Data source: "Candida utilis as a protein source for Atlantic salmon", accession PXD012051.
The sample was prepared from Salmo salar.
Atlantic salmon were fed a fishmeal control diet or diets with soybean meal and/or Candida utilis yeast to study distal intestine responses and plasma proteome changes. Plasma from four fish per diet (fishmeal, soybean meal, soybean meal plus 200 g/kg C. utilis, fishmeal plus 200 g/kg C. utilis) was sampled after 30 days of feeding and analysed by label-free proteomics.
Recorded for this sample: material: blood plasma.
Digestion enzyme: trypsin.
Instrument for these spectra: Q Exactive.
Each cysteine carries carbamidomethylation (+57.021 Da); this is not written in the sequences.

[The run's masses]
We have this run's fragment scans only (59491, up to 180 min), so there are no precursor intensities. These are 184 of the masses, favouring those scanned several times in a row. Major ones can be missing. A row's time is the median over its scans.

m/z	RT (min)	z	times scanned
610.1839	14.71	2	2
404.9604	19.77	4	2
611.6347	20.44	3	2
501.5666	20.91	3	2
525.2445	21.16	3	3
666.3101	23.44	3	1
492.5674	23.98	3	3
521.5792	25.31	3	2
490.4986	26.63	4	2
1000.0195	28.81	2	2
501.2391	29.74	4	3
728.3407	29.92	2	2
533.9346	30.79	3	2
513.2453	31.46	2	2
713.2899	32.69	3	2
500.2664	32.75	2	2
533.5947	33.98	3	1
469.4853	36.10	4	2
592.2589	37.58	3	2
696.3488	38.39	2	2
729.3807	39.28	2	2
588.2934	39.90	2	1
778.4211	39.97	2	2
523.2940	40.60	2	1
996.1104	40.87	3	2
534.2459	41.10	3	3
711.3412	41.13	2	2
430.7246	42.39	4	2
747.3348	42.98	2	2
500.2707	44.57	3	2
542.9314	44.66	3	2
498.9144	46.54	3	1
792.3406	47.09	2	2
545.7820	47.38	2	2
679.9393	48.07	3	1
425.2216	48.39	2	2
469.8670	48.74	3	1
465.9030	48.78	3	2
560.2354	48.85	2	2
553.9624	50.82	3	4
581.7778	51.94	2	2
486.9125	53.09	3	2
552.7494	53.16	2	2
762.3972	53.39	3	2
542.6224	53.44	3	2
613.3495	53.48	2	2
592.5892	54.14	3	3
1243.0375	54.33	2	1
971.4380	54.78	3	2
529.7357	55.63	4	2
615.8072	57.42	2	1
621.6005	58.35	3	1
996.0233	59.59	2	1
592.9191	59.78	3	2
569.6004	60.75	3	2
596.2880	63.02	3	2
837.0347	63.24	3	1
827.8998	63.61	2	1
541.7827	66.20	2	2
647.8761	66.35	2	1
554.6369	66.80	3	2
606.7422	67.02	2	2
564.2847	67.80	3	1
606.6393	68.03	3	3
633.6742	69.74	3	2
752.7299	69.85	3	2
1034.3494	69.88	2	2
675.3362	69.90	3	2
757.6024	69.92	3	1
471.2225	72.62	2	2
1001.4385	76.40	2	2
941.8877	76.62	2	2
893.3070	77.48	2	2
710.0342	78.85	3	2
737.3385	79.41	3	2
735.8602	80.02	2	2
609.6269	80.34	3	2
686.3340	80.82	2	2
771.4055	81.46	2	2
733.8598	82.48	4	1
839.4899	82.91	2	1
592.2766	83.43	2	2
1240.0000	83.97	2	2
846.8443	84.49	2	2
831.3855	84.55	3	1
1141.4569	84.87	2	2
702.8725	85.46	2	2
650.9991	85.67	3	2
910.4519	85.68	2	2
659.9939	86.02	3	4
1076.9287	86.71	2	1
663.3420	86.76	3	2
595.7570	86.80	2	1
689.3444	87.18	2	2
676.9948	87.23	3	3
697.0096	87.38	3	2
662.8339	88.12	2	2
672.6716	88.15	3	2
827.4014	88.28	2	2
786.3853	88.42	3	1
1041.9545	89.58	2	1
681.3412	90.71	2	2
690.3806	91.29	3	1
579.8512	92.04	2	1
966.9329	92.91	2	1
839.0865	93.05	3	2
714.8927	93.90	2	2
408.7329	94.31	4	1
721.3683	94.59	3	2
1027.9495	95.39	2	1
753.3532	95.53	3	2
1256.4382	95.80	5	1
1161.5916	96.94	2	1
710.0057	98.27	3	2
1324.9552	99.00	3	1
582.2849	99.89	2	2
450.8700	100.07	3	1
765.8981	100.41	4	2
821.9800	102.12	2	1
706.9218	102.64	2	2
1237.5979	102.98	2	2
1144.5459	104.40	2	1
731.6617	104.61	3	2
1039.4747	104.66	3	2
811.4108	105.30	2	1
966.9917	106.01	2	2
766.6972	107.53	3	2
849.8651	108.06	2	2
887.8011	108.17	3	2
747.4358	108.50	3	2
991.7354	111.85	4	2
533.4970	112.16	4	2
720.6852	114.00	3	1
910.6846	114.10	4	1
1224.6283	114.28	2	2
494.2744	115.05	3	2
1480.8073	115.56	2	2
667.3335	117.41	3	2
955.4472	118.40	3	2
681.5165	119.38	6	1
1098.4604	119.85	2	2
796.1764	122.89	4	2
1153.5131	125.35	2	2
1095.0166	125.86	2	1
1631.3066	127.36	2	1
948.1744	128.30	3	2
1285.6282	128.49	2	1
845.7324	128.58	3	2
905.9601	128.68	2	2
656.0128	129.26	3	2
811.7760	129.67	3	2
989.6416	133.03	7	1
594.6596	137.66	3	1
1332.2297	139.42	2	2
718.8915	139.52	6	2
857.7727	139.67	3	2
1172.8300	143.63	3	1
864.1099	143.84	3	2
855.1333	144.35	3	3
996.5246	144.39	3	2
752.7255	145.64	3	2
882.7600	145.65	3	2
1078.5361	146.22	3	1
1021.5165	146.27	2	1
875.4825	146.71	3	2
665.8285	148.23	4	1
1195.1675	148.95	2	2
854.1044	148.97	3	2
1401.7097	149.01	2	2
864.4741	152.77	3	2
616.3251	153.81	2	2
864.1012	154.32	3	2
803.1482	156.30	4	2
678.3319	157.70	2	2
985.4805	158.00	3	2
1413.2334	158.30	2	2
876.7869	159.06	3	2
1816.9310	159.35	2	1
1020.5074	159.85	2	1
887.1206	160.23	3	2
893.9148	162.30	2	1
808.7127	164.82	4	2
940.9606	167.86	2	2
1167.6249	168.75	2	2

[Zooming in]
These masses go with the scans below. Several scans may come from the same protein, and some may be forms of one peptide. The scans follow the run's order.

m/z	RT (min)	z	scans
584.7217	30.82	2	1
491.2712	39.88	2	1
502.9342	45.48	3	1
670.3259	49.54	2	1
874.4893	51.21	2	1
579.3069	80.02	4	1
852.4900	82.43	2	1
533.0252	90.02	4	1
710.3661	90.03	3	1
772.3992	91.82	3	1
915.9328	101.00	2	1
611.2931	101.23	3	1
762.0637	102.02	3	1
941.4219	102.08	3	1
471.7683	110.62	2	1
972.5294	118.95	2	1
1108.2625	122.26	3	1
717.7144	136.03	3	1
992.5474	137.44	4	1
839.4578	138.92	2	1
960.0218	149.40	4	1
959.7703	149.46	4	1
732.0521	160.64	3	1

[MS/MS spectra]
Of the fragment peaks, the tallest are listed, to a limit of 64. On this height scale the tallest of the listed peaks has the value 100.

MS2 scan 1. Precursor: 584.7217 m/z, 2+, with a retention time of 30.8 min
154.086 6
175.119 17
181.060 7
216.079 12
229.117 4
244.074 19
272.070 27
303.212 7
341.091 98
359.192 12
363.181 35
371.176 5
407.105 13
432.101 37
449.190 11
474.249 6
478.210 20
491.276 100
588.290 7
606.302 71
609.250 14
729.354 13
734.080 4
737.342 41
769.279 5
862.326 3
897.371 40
Sequences that fit:
#1 [Gln->pyro-Glu]-QCCMDGMRK: very high, 99%
From: Complement C3 isoform X1 (LOC106564830, A0A1S3L7F1)
Annotated peaks: 244.074 = a2, 272.070 = b2, 303.212 = y2, 407.105 = int. CMD, 432.101 = b3, 449.190 = y7^2+, 474.249 = y4-NH3, 491.276 = y4, 588.290 = y5-H2O, 606.302 = y5, 737.342 = y6, 897.371 = y7

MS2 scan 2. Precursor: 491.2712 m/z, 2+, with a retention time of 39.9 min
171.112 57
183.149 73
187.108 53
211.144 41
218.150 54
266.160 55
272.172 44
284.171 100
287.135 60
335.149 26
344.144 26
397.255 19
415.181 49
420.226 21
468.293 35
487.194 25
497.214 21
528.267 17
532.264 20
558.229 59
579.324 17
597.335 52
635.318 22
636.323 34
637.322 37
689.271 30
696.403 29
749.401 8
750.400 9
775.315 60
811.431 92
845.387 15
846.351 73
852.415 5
Sequences that fit:
#1 GIDVEALHK: very high, 99%
From: Complement C3 isoform X1 (LOC106564830, A0A1S3L7F1)
Annotated peaks: 171.112 = b2, 266.160 = y2-H2O, 284.171 = y2, 344.144 = int. DVE, 397.255 = y3, 415.181 = int. DVEA, 468.293 = y4, 579.324 = y5-H2O, 597.335 = y5, 696.403 = y6, 811.431 = y7
Another precursor seems to contribute: HADYAMFK, charge 2, m/z 491.73; its peaks: 487.194 = b4, 558.229 = b5, 689.271 = b6, 845.387 = y7

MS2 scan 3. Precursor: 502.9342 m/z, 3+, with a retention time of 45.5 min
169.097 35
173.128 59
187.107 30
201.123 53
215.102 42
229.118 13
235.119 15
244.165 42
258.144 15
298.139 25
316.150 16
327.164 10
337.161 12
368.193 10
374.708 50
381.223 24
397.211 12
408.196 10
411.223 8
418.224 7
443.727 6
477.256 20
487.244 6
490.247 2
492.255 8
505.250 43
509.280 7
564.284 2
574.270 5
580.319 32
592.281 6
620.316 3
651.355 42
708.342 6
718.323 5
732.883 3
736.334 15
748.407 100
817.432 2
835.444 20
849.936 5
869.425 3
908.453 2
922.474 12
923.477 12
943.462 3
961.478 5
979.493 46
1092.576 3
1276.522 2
Sequences that fit:
#1 VDLSLGSSPAAQHPK: very high, 99%
From: Complement C3 isoform X1 (LOC106564830, A0A1S3L7F1)
Annotated peaks: 169.097 = int. PA, 173.128 = int. LS-CO, 187.107 = a2, 201.123 = int. LS, 215.102 = b2, 229.118 = int. DL, 235.119 = int. HP, 244.165 = y2, 258.144 = int. SLG, 298.139 = int. DLS-H2O, 316.150 = int. DLS, 327.164 = int. SPAA, 337.161 = int. AQH, 368.193 = int. PAAQ, 374.708 = y7^2+, 381.223 = y3, 397.211 = b4-H2O, 408.196 = int. AAQH, 418.224 = y8^2+, 490.247 = y10^2+, 492.255 = y4-NH3, 505.250 = int. PAAQH, 509.280 = y4, 580.319 = y5, 651.355 = y6, 748.407 = y7, 817.432 = y8-H2O, 835.444 = y8, 922.474 = y9, 923.477 = y9 M+1, 961.478 = y10-H2O, 979.493 = y10, 1092.576 = y11

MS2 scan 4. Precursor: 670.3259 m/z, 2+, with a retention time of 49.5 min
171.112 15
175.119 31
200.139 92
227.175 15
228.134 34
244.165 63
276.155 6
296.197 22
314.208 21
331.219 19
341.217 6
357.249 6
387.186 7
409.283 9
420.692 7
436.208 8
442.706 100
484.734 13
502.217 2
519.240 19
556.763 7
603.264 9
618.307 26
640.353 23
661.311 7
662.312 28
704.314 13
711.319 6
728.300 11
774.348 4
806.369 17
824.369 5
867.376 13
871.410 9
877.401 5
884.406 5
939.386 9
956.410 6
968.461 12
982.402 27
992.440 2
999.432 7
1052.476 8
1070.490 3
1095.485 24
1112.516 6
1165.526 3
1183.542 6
Sequences that fit:
#1 NILDYTCERR: very high, 99%
From: Complement C3 isoform X1 (LOC106564830, A0A1S3L7F1)
Annotated peaks: 175.119 = y1, 200.139 = a2, 227.175 = int. IL, 228.134 = b2, 331.219 = y2, 341.217 = b3, 442.706 = y6^2+, 556.763 = y8^2+, 603.264 = y4-NH3, 661.311 = p-H2O^2+, 704.314 = y5-NH3, 867.376 = y6-NH3, 884.406 = y6, 982.402 = y7-NH3, 999.432 = y7, 1095.485 = y8-NH3, 1112.516 = y8, 1165.526 = b9

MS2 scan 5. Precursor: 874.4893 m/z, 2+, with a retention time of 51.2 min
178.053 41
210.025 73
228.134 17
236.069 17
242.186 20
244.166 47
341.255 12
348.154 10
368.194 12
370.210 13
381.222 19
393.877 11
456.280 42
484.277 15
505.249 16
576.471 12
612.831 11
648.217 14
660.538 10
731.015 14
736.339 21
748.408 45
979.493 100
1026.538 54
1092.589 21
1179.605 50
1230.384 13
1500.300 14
Relative to scan 3, this peptide measures about 241.18 Da heavier. Shared peaks include that scan's y2, y3, y7, y10 and y11. Shifted by that mass: scan 3's b2 to 456.280 (b4 here).
Sequences that fit:
#1 LKVDLSLGSSPAAQHPK: very high, 99%
From: Complement C3 isoform X1 (LOC106564830, A0A1S3L7F1)
Annotated peaks: 242.186 = b2, 244.166 = y2, 341.255 = b3, 368.194 = int. PAAQ, 381.222 = y3, 456.280 = b4, 505.249 = int. PAAQH, 748.408 = y7, 979.493 = y10, 1092.589 = y11, 1179.605 = y12

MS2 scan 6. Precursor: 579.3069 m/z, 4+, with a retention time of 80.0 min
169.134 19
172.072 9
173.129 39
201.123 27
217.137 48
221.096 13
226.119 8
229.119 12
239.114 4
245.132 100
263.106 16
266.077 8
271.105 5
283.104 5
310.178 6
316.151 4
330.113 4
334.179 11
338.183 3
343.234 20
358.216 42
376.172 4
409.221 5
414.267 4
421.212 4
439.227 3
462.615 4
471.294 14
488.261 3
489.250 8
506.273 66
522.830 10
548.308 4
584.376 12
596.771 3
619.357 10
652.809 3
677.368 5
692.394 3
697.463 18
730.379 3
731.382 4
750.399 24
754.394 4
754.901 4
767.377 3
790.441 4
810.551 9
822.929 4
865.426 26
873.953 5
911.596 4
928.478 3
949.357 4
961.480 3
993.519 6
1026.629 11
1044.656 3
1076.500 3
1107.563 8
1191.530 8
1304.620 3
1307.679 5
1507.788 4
Sequences that fit:
#1 NGQGLVTHSLTVNKDMIPSFR: very high, 99%
From: Complement C3 isoform X1 (LOC106564830, A0A1S3L7F1)
Annotated peaks: 172.072 = b2, 283.104 = b3-NH3, 310.178 = y5^2+, 338.183 = int. VTH, 409.221 = y3, 488.261 = y4-H2O, 489.250 = y4-NH3, 506.273 = y4, 619.357 = y5, 750.399 = y6, 754.394 = y13^2+, 754.901 = y13^2+ M+1, 822.929 = y14^2+, 865.426 = y7, 993.519 = y8, 1107.563 = y9, 1307.679 = y11, 1507.788 = y13

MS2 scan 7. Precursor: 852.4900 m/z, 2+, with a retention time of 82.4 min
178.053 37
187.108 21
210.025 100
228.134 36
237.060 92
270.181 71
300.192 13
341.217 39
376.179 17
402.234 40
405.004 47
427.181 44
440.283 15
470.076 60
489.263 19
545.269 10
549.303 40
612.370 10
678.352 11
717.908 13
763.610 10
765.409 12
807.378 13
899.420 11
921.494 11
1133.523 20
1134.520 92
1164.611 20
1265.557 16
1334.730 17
Sequences that fit:
#1 VGLVAVDKGVYILNDK as its M+1 isotope: very high, 99%
From: Complement C3 isoform X1 (LOC106564830, A0A1S3L7F1)
Annotated peaks: 270.181 = b3, 376.179 = y3, 440.283 = b5, 489.263 = y4, 765.409 = y6, 921.494 = y8, 1164.611 = y10, 1334.730 = y12

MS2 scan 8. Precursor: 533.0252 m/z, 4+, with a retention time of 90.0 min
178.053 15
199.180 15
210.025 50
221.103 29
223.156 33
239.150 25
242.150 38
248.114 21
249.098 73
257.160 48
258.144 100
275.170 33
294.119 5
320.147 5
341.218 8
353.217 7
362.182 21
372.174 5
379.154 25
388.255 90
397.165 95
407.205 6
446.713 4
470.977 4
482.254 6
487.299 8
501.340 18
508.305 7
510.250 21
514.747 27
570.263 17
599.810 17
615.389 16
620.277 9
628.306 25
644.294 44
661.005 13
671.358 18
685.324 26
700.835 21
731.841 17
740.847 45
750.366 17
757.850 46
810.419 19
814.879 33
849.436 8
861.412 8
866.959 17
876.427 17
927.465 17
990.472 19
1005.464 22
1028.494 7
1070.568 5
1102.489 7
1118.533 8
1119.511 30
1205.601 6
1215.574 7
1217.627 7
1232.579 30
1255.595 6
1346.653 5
Sequences that fit:
#1 MQHIEETFRDINNLLQK: very high, 99%
From: Complement C3 isoform X1 (LOC106564830, A0A1S3L7F1)
Annotated peaks: 242.150 = int. LQ, 257.160 = y2-H2O, 258.144 = y2-NH3, 275.170 = y2, 320.147 = b5^2+, 341.218 = int. NLL, 372.174 = int. IEE, 379.154 = b3-H2O, 388.255 = y3, 397.165 = b3, 482.254 = a4, 501.340 = y4, 510.250 = b4, 615.389 = y5, 644.294 = b10^2+, 700.835 = b11^2+, 757.850 = b12^2+, 810.419 = y13^2+, 814.879 = b13^2+, 866.959 = y14^2+

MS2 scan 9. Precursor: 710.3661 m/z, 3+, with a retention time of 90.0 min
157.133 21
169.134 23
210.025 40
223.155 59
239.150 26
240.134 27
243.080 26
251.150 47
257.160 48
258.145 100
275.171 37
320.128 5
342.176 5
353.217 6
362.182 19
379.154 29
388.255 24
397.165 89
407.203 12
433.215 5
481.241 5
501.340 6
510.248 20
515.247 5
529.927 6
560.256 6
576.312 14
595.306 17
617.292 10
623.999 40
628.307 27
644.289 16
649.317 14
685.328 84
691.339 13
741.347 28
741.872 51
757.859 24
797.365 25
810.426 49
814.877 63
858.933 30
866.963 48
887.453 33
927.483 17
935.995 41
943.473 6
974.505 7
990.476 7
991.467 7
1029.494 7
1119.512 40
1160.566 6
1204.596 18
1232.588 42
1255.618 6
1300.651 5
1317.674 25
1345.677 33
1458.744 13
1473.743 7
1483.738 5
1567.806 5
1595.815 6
The same neutral mass as scan 8, in a different charge state and at about the same time. The peaks in common include scan 8's b10^2+, b12^2+, b13^2+, y2, y3, y4, y13^2+ and y14^2+.
Sequences that fit:
#1 MQHIEETFRDINNLLQK: high, 90%
From: Complement C3 isoform X1 (LOC106564830, A0A1S3L7F1)
Annotated peaks: 243.080 = b2-NH3, 257.160 = y2-H2O, 258.145 = y2-NH3, 275.171 = y2, 342.176 = int. INN, 379.154 = b3-H2O, 388.255 = y3, 397.165 = b3, 501.340 = y4, 510.248 = b4, 623.999 = y15^3+, 644.289 = b10^2+, 757.859 = b12^2+, 810.426 = y13^2+, 814.877 = b13^2+, 866.963 = y14^2+

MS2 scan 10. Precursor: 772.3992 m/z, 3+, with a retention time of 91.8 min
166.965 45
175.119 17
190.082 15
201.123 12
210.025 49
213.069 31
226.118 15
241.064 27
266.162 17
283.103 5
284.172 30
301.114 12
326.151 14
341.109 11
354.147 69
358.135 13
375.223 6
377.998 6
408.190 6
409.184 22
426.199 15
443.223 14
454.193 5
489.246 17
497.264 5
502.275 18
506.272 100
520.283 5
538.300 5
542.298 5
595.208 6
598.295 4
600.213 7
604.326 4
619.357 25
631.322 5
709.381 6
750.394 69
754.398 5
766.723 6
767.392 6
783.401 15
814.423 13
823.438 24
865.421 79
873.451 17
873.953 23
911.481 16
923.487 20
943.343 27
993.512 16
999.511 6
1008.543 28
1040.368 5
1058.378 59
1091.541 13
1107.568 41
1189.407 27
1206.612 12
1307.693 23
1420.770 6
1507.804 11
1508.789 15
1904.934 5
Relative to scan 6, the neutral mass is about 0.98 Da heavier. Shared peaks include scan 6's y5, y6, y7, y8, y9, y11, y13 and y13^2+.
Sequences that fit:
#1 N[Deamidated]GQGLVTHSLTVNKDMIPSFR: high, 85%
#2 NGQ[Deamidated]GLVTHSLTVNKDMIPSFR: very low, 10%
From: Complement C3 isoform X1 (LOC106564830, A0A1S3L7F1)
Annotated peaks for the leading candidate: 175.119 = y1, 201.123 = int. VT, 283.103 = b3-H2O, 301.114 = b3, 341.109 = b4-NH3, 358.135 = b4, 454.193 = b5-NH3, 489.246 = y4-NH3, 497.264 = y8^2+, 506.272 = y4, 619.357 = y5, 750.394 = y6, 754.398 = y13^2+, 766.723 = p-NH3^3+, 783.401 = b15^2+, 814.423 = y14-NH3^2+, 865.421 = y7, 873.451 = y15^2+, 873.953 = y15^2+ M+1, 993.512 = y8, 999.511 = y18-NH3^2+, 1091.541 = b11-H2O, 1107.568 = y9, 1206.612 = y10, 1307.693 = y11, 1420.770 = y12, 1507.804 = y13

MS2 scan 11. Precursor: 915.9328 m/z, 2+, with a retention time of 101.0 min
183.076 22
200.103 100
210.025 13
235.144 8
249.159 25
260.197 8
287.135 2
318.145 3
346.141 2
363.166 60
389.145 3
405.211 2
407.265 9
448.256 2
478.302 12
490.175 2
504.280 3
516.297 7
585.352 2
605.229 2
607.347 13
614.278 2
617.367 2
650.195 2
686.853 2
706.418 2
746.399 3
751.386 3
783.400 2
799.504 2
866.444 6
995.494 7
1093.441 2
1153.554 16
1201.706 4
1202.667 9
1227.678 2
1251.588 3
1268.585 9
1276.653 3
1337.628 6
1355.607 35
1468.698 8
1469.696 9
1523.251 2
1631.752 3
Sequences that fit:
#1 AQYISDGTECVEAFLK: very high, 99%
From: Complement C3 isoform X1 (LOC106564830, A0A1S3L7F1)
Annotated peaks: 183.076 = b2-NH3, 200.103 = b2, 260.197 = y2, 346.141 = b3-NH3, 363.166 = b3, 405.211 = int. QYI, 407.265 = y3, 478.302 = y4, 607.347 = y5, 706.418 = y6, 866.444 = y7, 995.494 = y8, 1153.554 = y10, 1268.585 = y11, 1355.607 = y12, 1468.698 = y13, 1469.696 = y13 M+1, 1631.752 = y14

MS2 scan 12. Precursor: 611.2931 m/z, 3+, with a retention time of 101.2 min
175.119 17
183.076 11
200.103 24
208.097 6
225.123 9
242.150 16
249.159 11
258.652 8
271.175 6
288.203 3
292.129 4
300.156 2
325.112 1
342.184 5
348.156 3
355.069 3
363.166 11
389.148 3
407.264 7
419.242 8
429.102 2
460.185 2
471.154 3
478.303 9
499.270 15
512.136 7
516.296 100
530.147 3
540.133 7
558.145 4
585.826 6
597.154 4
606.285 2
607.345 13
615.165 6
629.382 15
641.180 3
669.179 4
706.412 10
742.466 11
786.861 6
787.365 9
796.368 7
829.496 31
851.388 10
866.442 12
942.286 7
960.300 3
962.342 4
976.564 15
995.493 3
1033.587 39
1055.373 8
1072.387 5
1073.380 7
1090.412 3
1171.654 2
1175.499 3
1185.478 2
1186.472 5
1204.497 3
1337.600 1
Sequences that fit:
#1 AQYISDGTECVEAFLK as its M+1 isotope: very high, 99%
From: Complement C3 isoform X1 (LOC106564830, A0A1S3L7F1)
Annotated peaks: 183.076 = b2-NH3, 200.103 = b2, 363.166 = b3, 407.264 = y3, 478.303 = y4, 607.345 = y5, 706.412 = y6, 866.442 = y7, 995.493 = y8, 1337.600 = y12-H2O

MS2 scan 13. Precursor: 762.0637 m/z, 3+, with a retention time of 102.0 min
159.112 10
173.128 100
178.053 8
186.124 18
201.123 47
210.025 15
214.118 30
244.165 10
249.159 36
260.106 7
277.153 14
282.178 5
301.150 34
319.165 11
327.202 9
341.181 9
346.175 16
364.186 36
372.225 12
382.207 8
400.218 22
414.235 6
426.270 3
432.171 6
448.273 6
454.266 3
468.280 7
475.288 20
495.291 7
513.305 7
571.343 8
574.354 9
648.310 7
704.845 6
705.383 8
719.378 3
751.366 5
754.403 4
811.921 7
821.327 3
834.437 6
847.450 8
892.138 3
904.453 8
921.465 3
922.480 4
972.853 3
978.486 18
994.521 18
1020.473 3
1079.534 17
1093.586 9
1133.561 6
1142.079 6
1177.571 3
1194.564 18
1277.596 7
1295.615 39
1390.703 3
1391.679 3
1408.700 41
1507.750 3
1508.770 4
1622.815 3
Sequences that fit:
#1 SLYISVNVLTDTGSEMVKAEK: very high, 99%
From: Complement C3 isoform X1 (LOC106564830, A0A1S3L7F1)
Annotated peaks: 173.128 = a2, 186.124 = int. VN-CO, 201.123 = b2, 214.118 = int. VN, 249.159 = int. LY-CO, 277.153 = int. LY, 301.150 = int. SVN, 327.202 = int. NVL, 346.175 = b3-H2O, 364.186 = b3, 400.218 = int. SVNV, 414.235 = int. ISVN, 426.270 = int. VNVL, 475.288 = y4, 574.354 = y5, 648.310 = y12^2+, 704.845 = y13^2+, 705.383 = y6, 834.437 = y7, 904.453 = y17^2+, 921.465 = y8, 978.486 = y9, 1079.534 = y10, 1194.564 = y11, 1277.596 = y12-H2O, 1295.615 = y12, 1390.703 = y13-H2O, 1391.679 = y13-NH3, 1408.700 = y13, 1507.750 = y14

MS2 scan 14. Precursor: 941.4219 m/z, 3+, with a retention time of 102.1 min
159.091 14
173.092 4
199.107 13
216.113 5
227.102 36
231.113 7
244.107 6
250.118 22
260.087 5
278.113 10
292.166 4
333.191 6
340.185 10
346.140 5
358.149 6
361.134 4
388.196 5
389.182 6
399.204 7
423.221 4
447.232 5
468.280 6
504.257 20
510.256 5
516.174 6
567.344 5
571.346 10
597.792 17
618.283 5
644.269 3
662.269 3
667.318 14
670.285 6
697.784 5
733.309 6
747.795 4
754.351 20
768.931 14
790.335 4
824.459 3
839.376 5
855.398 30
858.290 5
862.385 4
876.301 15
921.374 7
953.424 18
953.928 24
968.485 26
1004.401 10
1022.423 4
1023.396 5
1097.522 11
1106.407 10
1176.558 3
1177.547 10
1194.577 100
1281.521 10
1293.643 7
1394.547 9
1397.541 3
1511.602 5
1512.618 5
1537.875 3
Sequences that fit:
#1 NYKPDN[Deamidated]GMTSGDFTVPEITSYGNWK: very high, 98%
From: Complement C3 isoform X1 (LOC106564830, A0A1S3L7F1)
Annotated peaks: 159.091 = immonium W, 199.107 = int. PE-CO, 227.102 = int. PE, 250.118 = a2, 260.087 = int. SGD, 278.113 = b2, 292.166 = int. YK, 333.191 = y2, 340.185 = int. PEI, 358.149 = int. GNW, 361.134 = int. TSGD, 388.196 = b3-H2O, 389.182 = b3-NH3, 447.232 = y3, 504.257 = y4, 516.174 = int. PDN[Deamidated]GM, 597.792 = y10^2+, 618.283 = b5, 667.318 = y5, 733.309 = b6, 754.351 = y6, 790.335 = b7, 855.398 = y7, 921.374 = b8, 968.485 = y8, 1022.423 = b9, 1097.522 = y9, 1176.558 = y10-H2O, 1177.547 = y10-NH3, 1194.577 = y10, 1293.643 = y11, 1511.602 = b14-H2O, 1512.618 = b14-H2O M+1

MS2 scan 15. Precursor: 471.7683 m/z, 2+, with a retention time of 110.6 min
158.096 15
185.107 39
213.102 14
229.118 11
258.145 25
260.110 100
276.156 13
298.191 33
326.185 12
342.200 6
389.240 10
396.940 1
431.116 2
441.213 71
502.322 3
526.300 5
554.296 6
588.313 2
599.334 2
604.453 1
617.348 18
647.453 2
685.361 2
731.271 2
Sequences that fit:
#1 [Delta:H(2)C(2)]-IWDIIEK: high, 90%
From: Complement C3 isoform X1 (LOC106564830, A0A1S3L7F1)
Annotated peaks: 229.118 = int. DI, 258.145 = y2-H2O, 276.156 = y2, 298.191 = a2, 326.185 = b2, 342.200 = int. DII, 389.240 = y3, 441.213 = b3, 502.322 = y4, 526.300 = a4, 554.296 = b4, 599.334 = y5-H2O, 617.348 = y5

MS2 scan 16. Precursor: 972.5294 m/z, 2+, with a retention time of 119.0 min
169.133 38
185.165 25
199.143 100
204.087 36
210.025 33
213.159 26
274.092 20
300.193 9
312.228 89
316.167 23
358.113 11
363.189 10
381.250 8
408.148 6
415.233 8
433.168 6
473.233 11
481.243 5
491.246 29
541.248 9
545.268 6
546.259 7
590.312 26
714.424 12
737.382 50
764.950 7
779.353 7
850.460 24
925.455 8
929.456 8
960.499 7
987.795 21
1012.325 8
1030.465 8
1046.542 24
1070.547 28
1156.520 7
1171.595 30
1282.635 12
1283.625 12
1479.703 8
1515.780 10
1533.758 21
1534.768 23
Sequences that fit:
#1 VVLVSFQTGYIFVQTDK: very high, 99%
From: Complement C3 isoform X1 (LOC106564830, A0A1S3L7F1)
Annotated peaks: 185.165 = int. VL-CO, 199.143 = b2, 213.159 = int. VL, 300.193 = int. LVS, 312.228 = b3, 363.189 = y3, 473.233 = y4-H2O, 481.243 = int. GYIF, 491.246 = y4, 590.312 = y5, 737.382 = y6, 850.460 = y7, 1070.547 = y9, 1171.595 = y10, 1282.635 = y11-NH3, 1533.758 = y13, 1534.768 = y13 M+1

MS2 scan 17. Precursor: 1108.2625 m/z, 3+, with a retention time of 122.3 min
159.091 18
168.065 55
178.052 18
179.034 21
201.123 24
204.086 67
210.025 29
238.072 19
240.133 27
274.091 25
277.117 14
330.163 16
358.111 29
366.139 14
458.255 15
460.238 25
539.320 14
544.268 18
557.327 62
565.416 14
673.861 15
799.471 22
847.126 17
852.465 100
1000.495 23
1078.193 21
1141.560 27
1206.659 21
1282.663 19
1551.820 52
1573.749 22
Sequences that fit:
#1 SLEKVVLVSFQTGYIFVQTDKTIYTPESK as its M+2 isotope: high, 90%
From: Complement C3 isoform X1 (LOC106564830, A0A1S3L7F1)
Annotated peaks: 201.123 = b2, 330.163 = b3, 458.255 = b4, 460.238 = y4, 539.320 = b5-H2O, 544.268 = y5-NH3, 557.327 = b5, 1282.663 = y11, 1551.820 = b14

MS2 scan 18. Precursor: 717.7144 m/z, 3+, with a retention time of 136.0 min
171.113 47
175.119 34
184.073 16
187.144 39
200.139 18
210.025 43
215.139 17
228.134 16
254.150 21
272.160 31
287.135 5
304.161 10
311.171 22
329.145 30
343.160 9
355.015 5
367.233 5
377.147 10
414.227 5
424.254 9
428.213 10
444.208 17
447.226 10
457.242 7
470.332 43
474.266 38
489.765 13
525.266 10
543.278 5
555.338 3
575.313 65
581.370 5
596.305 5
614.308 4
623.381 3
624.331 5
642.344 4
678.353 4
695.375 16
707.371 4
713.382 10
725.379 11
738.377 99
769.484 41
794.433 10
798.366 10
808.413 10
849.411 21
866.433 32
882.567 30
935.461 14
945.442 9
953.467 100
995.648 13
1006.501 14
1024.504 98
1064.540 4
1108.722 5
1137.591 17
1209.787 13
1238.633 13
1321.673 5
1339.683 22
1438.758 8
Sequences that fit:
#1 AVTINDVVTTLASQYTGLER: very high, 99%
From: Complement C3 isoform X1 (LOC106564830, A0A1S3L7F1)
Annotated peaks: 171.113 = b2, 175.119 = y1, 187.144 = int. TI-CO, 200.139 = int. IN-CO, 215.139 = int. TI, 228.134 = int. IN, 254.150 = b3-H2O, 272.160 = b3, 287.135 = y2-NH3, 304.161 = y2, 329.145 = int. NDV, 343.160 = int. IND, 367.233 = b4-H2O, 428.213 = int. NDVV, 444.208 = int. TIND, 457.242 = y4-NH3, 474.266 = y4, 575.313 = y5, 596.305 = b6-H2O, 614.308 = b6, 695.375 = b7-H2O, 713.382 = b7, 738.377 = y6, 794.433 = b8-H2O, 849.411 = y7-NH3, 866.433 = y7, 935.461 = y8-H2O, 953.467 = y8, 1006.501 = y9-H2O, 1024.504 = y9, 1137.591 = y10, 1238.633 = y11, 1321.673 = y12-H2O, 1339.683 = y12, 1438.758 = y13

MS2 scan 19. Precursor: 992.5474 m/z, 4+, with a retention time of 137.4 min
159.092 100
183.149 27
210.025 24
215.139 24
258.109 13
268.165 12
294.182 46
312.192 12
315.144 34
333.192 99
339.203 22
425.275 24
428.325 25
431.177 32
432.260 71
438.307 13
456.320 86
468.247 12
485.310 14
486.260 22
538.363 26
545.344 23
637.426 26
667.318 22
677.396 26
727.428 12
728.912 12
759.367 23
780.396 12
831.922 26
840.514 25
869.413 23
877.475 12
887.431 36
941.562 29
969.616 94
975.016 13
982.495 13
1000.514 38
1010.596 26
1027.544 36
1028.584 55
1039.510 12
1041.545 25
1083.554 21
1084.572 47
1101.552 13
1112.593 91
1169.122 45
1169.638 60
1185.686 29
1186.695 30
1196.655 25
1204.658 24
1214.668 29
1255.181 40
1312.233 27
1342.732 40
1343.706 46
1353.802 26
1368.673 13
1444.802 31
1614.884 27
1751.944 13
Sequences that fit:
#1 KITLPSSITSWQITAIGLSNTHGICVSEPLTLIVWK as its M+3 isotope: very high, 98%
From: Complement C3 isoform X1 (LOC106564830, A0A1S3L7F1)
Annotated peaks: 159.092 = immonium W, 215.139 = int. IT, 312.192 = b6-NH3^2+, 315.144 = int. WQ, 333.192 = y2, 425.275 = int. ITLP, 428.325 = a4, 432.260 = y3, 438.307 = b4-H2O, 456.320 = b4, 485.310 = y8^2+, 538.363 = int. PLTLI, 545.344 = y4, 637.426 = int. PLTLIV, 727.428 = b7, 840.514 = b8, 941.562 = b9, 969.616 = y8, 975.016 = y17-H2O^2+, 1010.596 = b10-H2O, 1027.544 = y18^2+, 1028.584 = b10, 1112.593 = y20^2+, 1169.122 = y21^2+, 1185.686 = y10, 1186.695 = y10 M+1, 1196.655 = b11-H2O, 1204.658 = y22^2+, 1214.668 = b11, 1255.181 = y23^2+, 1342.732 = b12, 1444.802 = y12, 1614.884 = y14, 1751.944 = y15

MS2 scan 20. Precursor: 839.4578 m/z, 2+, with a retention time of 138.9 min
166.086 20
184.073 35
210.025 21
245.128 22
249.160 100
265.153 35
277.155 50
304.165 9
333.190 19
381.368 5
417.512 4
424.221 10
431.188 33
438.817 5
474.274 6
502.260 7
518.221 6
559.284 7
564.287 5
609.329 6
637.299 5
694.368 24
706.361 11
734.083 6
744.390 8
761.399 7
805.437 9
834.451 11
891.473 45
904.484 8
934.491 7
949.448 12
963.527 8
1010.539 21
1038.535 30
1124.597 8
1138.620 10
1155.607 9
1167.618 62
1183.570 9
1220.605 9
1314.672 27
Sequences that fit:
#1 YLFGKPVTGFGFVVF: very high, 99%
From: Complement C3 isoform X1 (LOC106564830, A0A1S3L7F1)
Annotated peaks: 166.086 = y1, 249.160 = a2, 265.153 = y2, 277.155 = b2, 304.165 = int. GFV, 333.190 = int. FGK, 424.221 = b3, 559.284 = int. PVTGFG, 609.329 = b5, 963.527 = b9, 1167.618 = b11, 1314.672 = b12

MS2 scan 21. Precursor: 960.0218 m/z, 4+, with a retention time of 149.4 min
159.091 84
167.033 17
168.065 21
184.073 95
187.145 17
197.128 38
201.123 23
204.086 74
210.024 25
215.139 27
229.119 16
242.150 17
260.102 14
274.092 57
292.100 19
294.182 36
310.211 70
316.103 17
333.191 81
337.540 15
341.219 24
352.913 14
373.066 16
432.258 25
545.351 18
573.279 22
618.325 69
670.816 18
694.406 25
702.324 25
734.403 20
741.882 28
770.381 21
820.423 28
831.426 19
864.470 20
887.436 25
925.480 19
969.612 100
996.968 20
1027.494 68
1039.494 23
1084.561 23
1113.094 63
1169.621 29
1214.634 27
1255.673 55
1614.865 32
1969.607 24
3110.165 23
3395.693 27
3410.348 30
Sequences that fit:
#1 ITLPSSITSWQITAIGLSN[Deamidated]THGICVSEPLTLIVWK: moderate, 80%
From: Complement C3 isoform X1 (LOC106564830, A0A1S3L7F1), if the peptide is right
Annotated peaks: 159.091 = immonium W, 187.145 = a2, 197.128 = b2-H2O, 201.123 = int. SI, 215.139 = b2, 242.150 = int. QI, 310.211 = b3-H2O, 333.191 = y2, 432.258 = y3, 545.351 = y4, 694.406 = b7-H2O, 969.612 = y8, 1084.561 = y19^2+, 1113.094 = y20^2+, 1169.621 = y21^2+, 1214.634 = b11, 1255.673 = y23^2+, 1614.865 = y14, 3395.693 = y31-NH3

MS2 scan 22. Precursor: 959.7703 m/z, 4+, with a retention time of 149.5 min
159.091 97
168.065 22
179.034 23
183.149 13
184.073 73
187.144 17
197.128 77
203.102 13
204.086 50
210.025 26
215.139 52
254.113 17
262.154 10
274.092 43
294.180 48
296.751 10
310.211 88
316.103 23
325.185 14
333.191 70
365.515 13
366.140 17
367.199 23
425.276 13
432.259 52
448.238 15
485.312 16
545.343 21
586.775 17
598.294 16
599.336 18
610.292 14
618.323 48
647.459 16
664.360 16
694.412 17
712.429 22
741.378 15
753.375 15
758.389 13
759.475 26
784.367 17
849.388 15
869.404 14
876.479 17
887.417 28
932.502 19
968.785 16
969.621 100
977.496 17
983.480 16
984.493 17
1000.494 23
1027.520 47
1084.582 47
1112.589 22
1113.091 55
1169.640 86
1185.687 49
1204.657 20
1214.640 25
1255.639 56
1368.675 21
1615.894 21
Sequences that fit:
#1 ITLPSSITSWQITAIGLSNTHGICVSEPLTLIVWK: high, 90%
From: Complement C3 isoform X1 (LOC106564830, A0A1S3L7F1)
Annotated peaks: 159.091 = immonium W, 187.144 = a2, 197.128 = b2-H2O, 215.139 = b2, 310.211 = b3-H2O, 333.191 = y2, 425.276 = b4, 432.259 = y3, 485.312 = y8^2+, 545.343 = y4, 599.336 = b6, 694.412 = b7-H2O, 712.429 = b7, 759.475 = y6, 876.479 = y15^2+, 969.621 = y8, 1112.589 = y20^2+, 1113.091 = y20^2+ M+1, 1185.687 = y10, 1204.657 = y22^2+, 1214.640 = b11

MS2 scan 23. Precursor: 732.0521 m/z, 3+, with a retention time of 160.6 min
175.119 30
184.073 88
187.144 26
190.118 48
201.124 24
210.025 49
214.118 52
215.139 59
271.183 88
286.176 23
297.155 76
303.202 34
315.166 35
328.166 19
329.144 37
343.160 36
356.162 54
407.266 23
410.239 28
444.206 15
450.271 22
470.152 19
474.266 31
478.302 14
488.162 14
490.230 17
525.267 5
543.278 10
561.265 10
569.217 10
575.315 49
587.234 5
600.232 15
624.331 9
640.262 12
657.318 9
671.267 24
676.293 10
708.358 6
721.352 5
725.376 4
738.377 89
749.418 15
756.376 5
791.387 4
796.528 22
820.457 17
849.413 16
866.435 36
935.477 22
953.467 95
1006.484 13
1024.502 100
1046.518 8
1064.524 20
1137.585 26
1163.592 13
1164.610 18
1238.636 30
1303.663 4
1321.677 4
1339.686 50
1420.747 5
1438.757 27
Against scan 18, the neutral mass is about 43.01 Da heavier. Shared peaks include that scan's y6, y7, y8, y9, y10, y11, y12 and y13. Shifted by that mass: that scan's b3 to 315.166, b6 to 657.318.
Sequences that fit:
#1 [Carbamyl]-AVTINDVVTTLASQYTGLER: high, 85%
From: Complement C3 isoform X1 (LOC106564830, A0A1S3L7F1)
Annotated peaks: 175.119 = y1, 187.144 = int. TI-CO, 201.124 = int. VT, 214.118 = b2, 215.139 = int. TI, 286.176 = int. TLA, 297.155 = b3-H2O, 315.166 = b3, 329.144 = int. NDV, 343.160 = int. IND, 410.239 = b4-H2O, 444.206 = int. TIND, 474.266 = y4, 525.267 = b5-NH3, 575.315 = y5, 657.318 = b6, 721.352 = y6-NH3, 738.377 = y6, 849.413 = y7-NH3, 866.435 = y7, 953.467 = y8, 1006.484 = y9-H2O, 1024.502 = y9, 1137.585 = y10, 1238.636 = y11, 1321.677 = y12-H2O, 1339.686 = y12, 1420.747 = y13-H2O, 1438.757 = y13

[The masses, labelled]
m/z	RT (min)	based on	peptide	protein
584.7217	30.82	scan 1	[Gln->pyro-Glu]-QCCMDGMRK	Complement C3 isoform X1 (A0A1S3L7F1)
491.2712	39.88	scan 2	GIDVEALHK	Complement C3 isoform X1 (A0A1S3L7F1)
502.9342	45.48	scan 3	VDLSLGSSPAAQHPK	Complement C3 isoform X1 (A0A1S3L7F1)
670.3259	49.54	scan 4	NILDYTCERR	Complement C3 isoform X1 (A0A1S3L7F1)
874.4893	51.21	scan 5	LKVDLSLGSSPAAQHPK	Complement C3 isoform X1 (A0A1S3L7F1)
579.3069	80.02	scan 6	NGQGLVTHSLTVNKDMIPSFR	Complement C3 isoform X1 (A0A1S3L7F1)
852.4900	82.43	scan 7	VGLVAVDKGVYILNDK as its M+1 isotope	Complement C3 isoform X1 (A0A1S3L7F1)
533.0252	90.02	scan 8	MQHIEETFRDINNLLQK	Complement C3 isoform X1 (A0A1S3L7F1)
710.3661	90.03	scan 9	MQHIEETFRDINNLLQK	Complement C3 isoform X1 (A0A1S3L7F1)
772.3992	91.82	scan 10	N[Deamidated]GQGLVTHSLTVNKDMIPSFR (site uncertain)	Complement C3 isoform X1 (A0A1S3L7F1)
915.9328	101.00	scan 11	AQYISDGTECVEAFLK	Complement C3 isoform X1 (A0A1S3L7F1)
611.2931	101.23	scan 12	AQYISDGTECVEAFLK as its M+1 isotope	Complement C3 isoform X1 (A0A1S3L7F1)
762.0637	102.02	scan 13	SLYISVNVLTDTGSEMVKAEK	Complement C3 isoform X1 (A0A1S3L7F1)
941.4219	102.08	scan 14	NYKPDN[Deamidated]GMTSGDFTVPEITSYGNWK	Complement C3 isoform X1 (A0A1S3L7F1)
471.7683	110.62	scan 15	[Delta:H(2)C(2)]-IWDIIEK	Complement C3 isoform X1 (A0A1S3L7F1)
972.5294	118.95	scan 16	VVLVSFQTGYIFVQTDK	Complement C3 isoform X1 (A0A1S3L7F1)
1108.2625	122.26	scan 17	SLEKVVLVSFQTGYIFVQTDKTIYTPESK as its M+2 isotope	Complement C3 isoform X1 (A0A1S3L7F1)
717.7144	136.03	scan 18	AVTINDVVTTLASQYTGLER	Complement C3 isoform X1 (A0A1S3L7F1)
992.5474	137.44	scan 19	KITLPSSITSWQITAIGLSNTHGICVSEPLTLIVWK as its M+3 isotope	Complement C3 isoform X1 (A0A1S3L7F1)
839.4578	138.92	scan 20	YLFGKPVTGFGFVVF	Complement C3 isoform X1 (A0A1S3L7F1)
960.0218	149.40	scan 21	ITLPSSITSWQITAIGLSN[Deamidated]THGICVSEPLTLIVWK (uncertain)	Complement C3 isoform X1 (A0A1S3L7F1), if the peptide is right
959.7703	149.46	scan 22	ITLPSSITSWQITAIGLSNTHGICVSEPLTLIVWK	Complement C3 isoform X1 (A0A1S3L7F1)
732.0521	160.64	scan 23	[Carbamyl]-AVTINDVVTTLASQYTGLER	Complement C3 isoform X1 (A0A1S3L7F1)

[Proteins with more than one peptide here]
- Scans 1, 2, 3, 4, 5, 6, 7, 8, 9, 10, 11, 12, 13, 14, 15, 16, 17, 18, 19, 20, 22 and 23: 18 peptides of Complement C3 isoform X1 (LOC106564830, A0A1S3L7F1). These scans cover residues 118-146, 181-205, 258-272, 303-340, 383-391, 469-485, 508-528, 586-601, 609-615, 664-718 and 785-820 of its 1652 residues. Scan 21 may belong here too.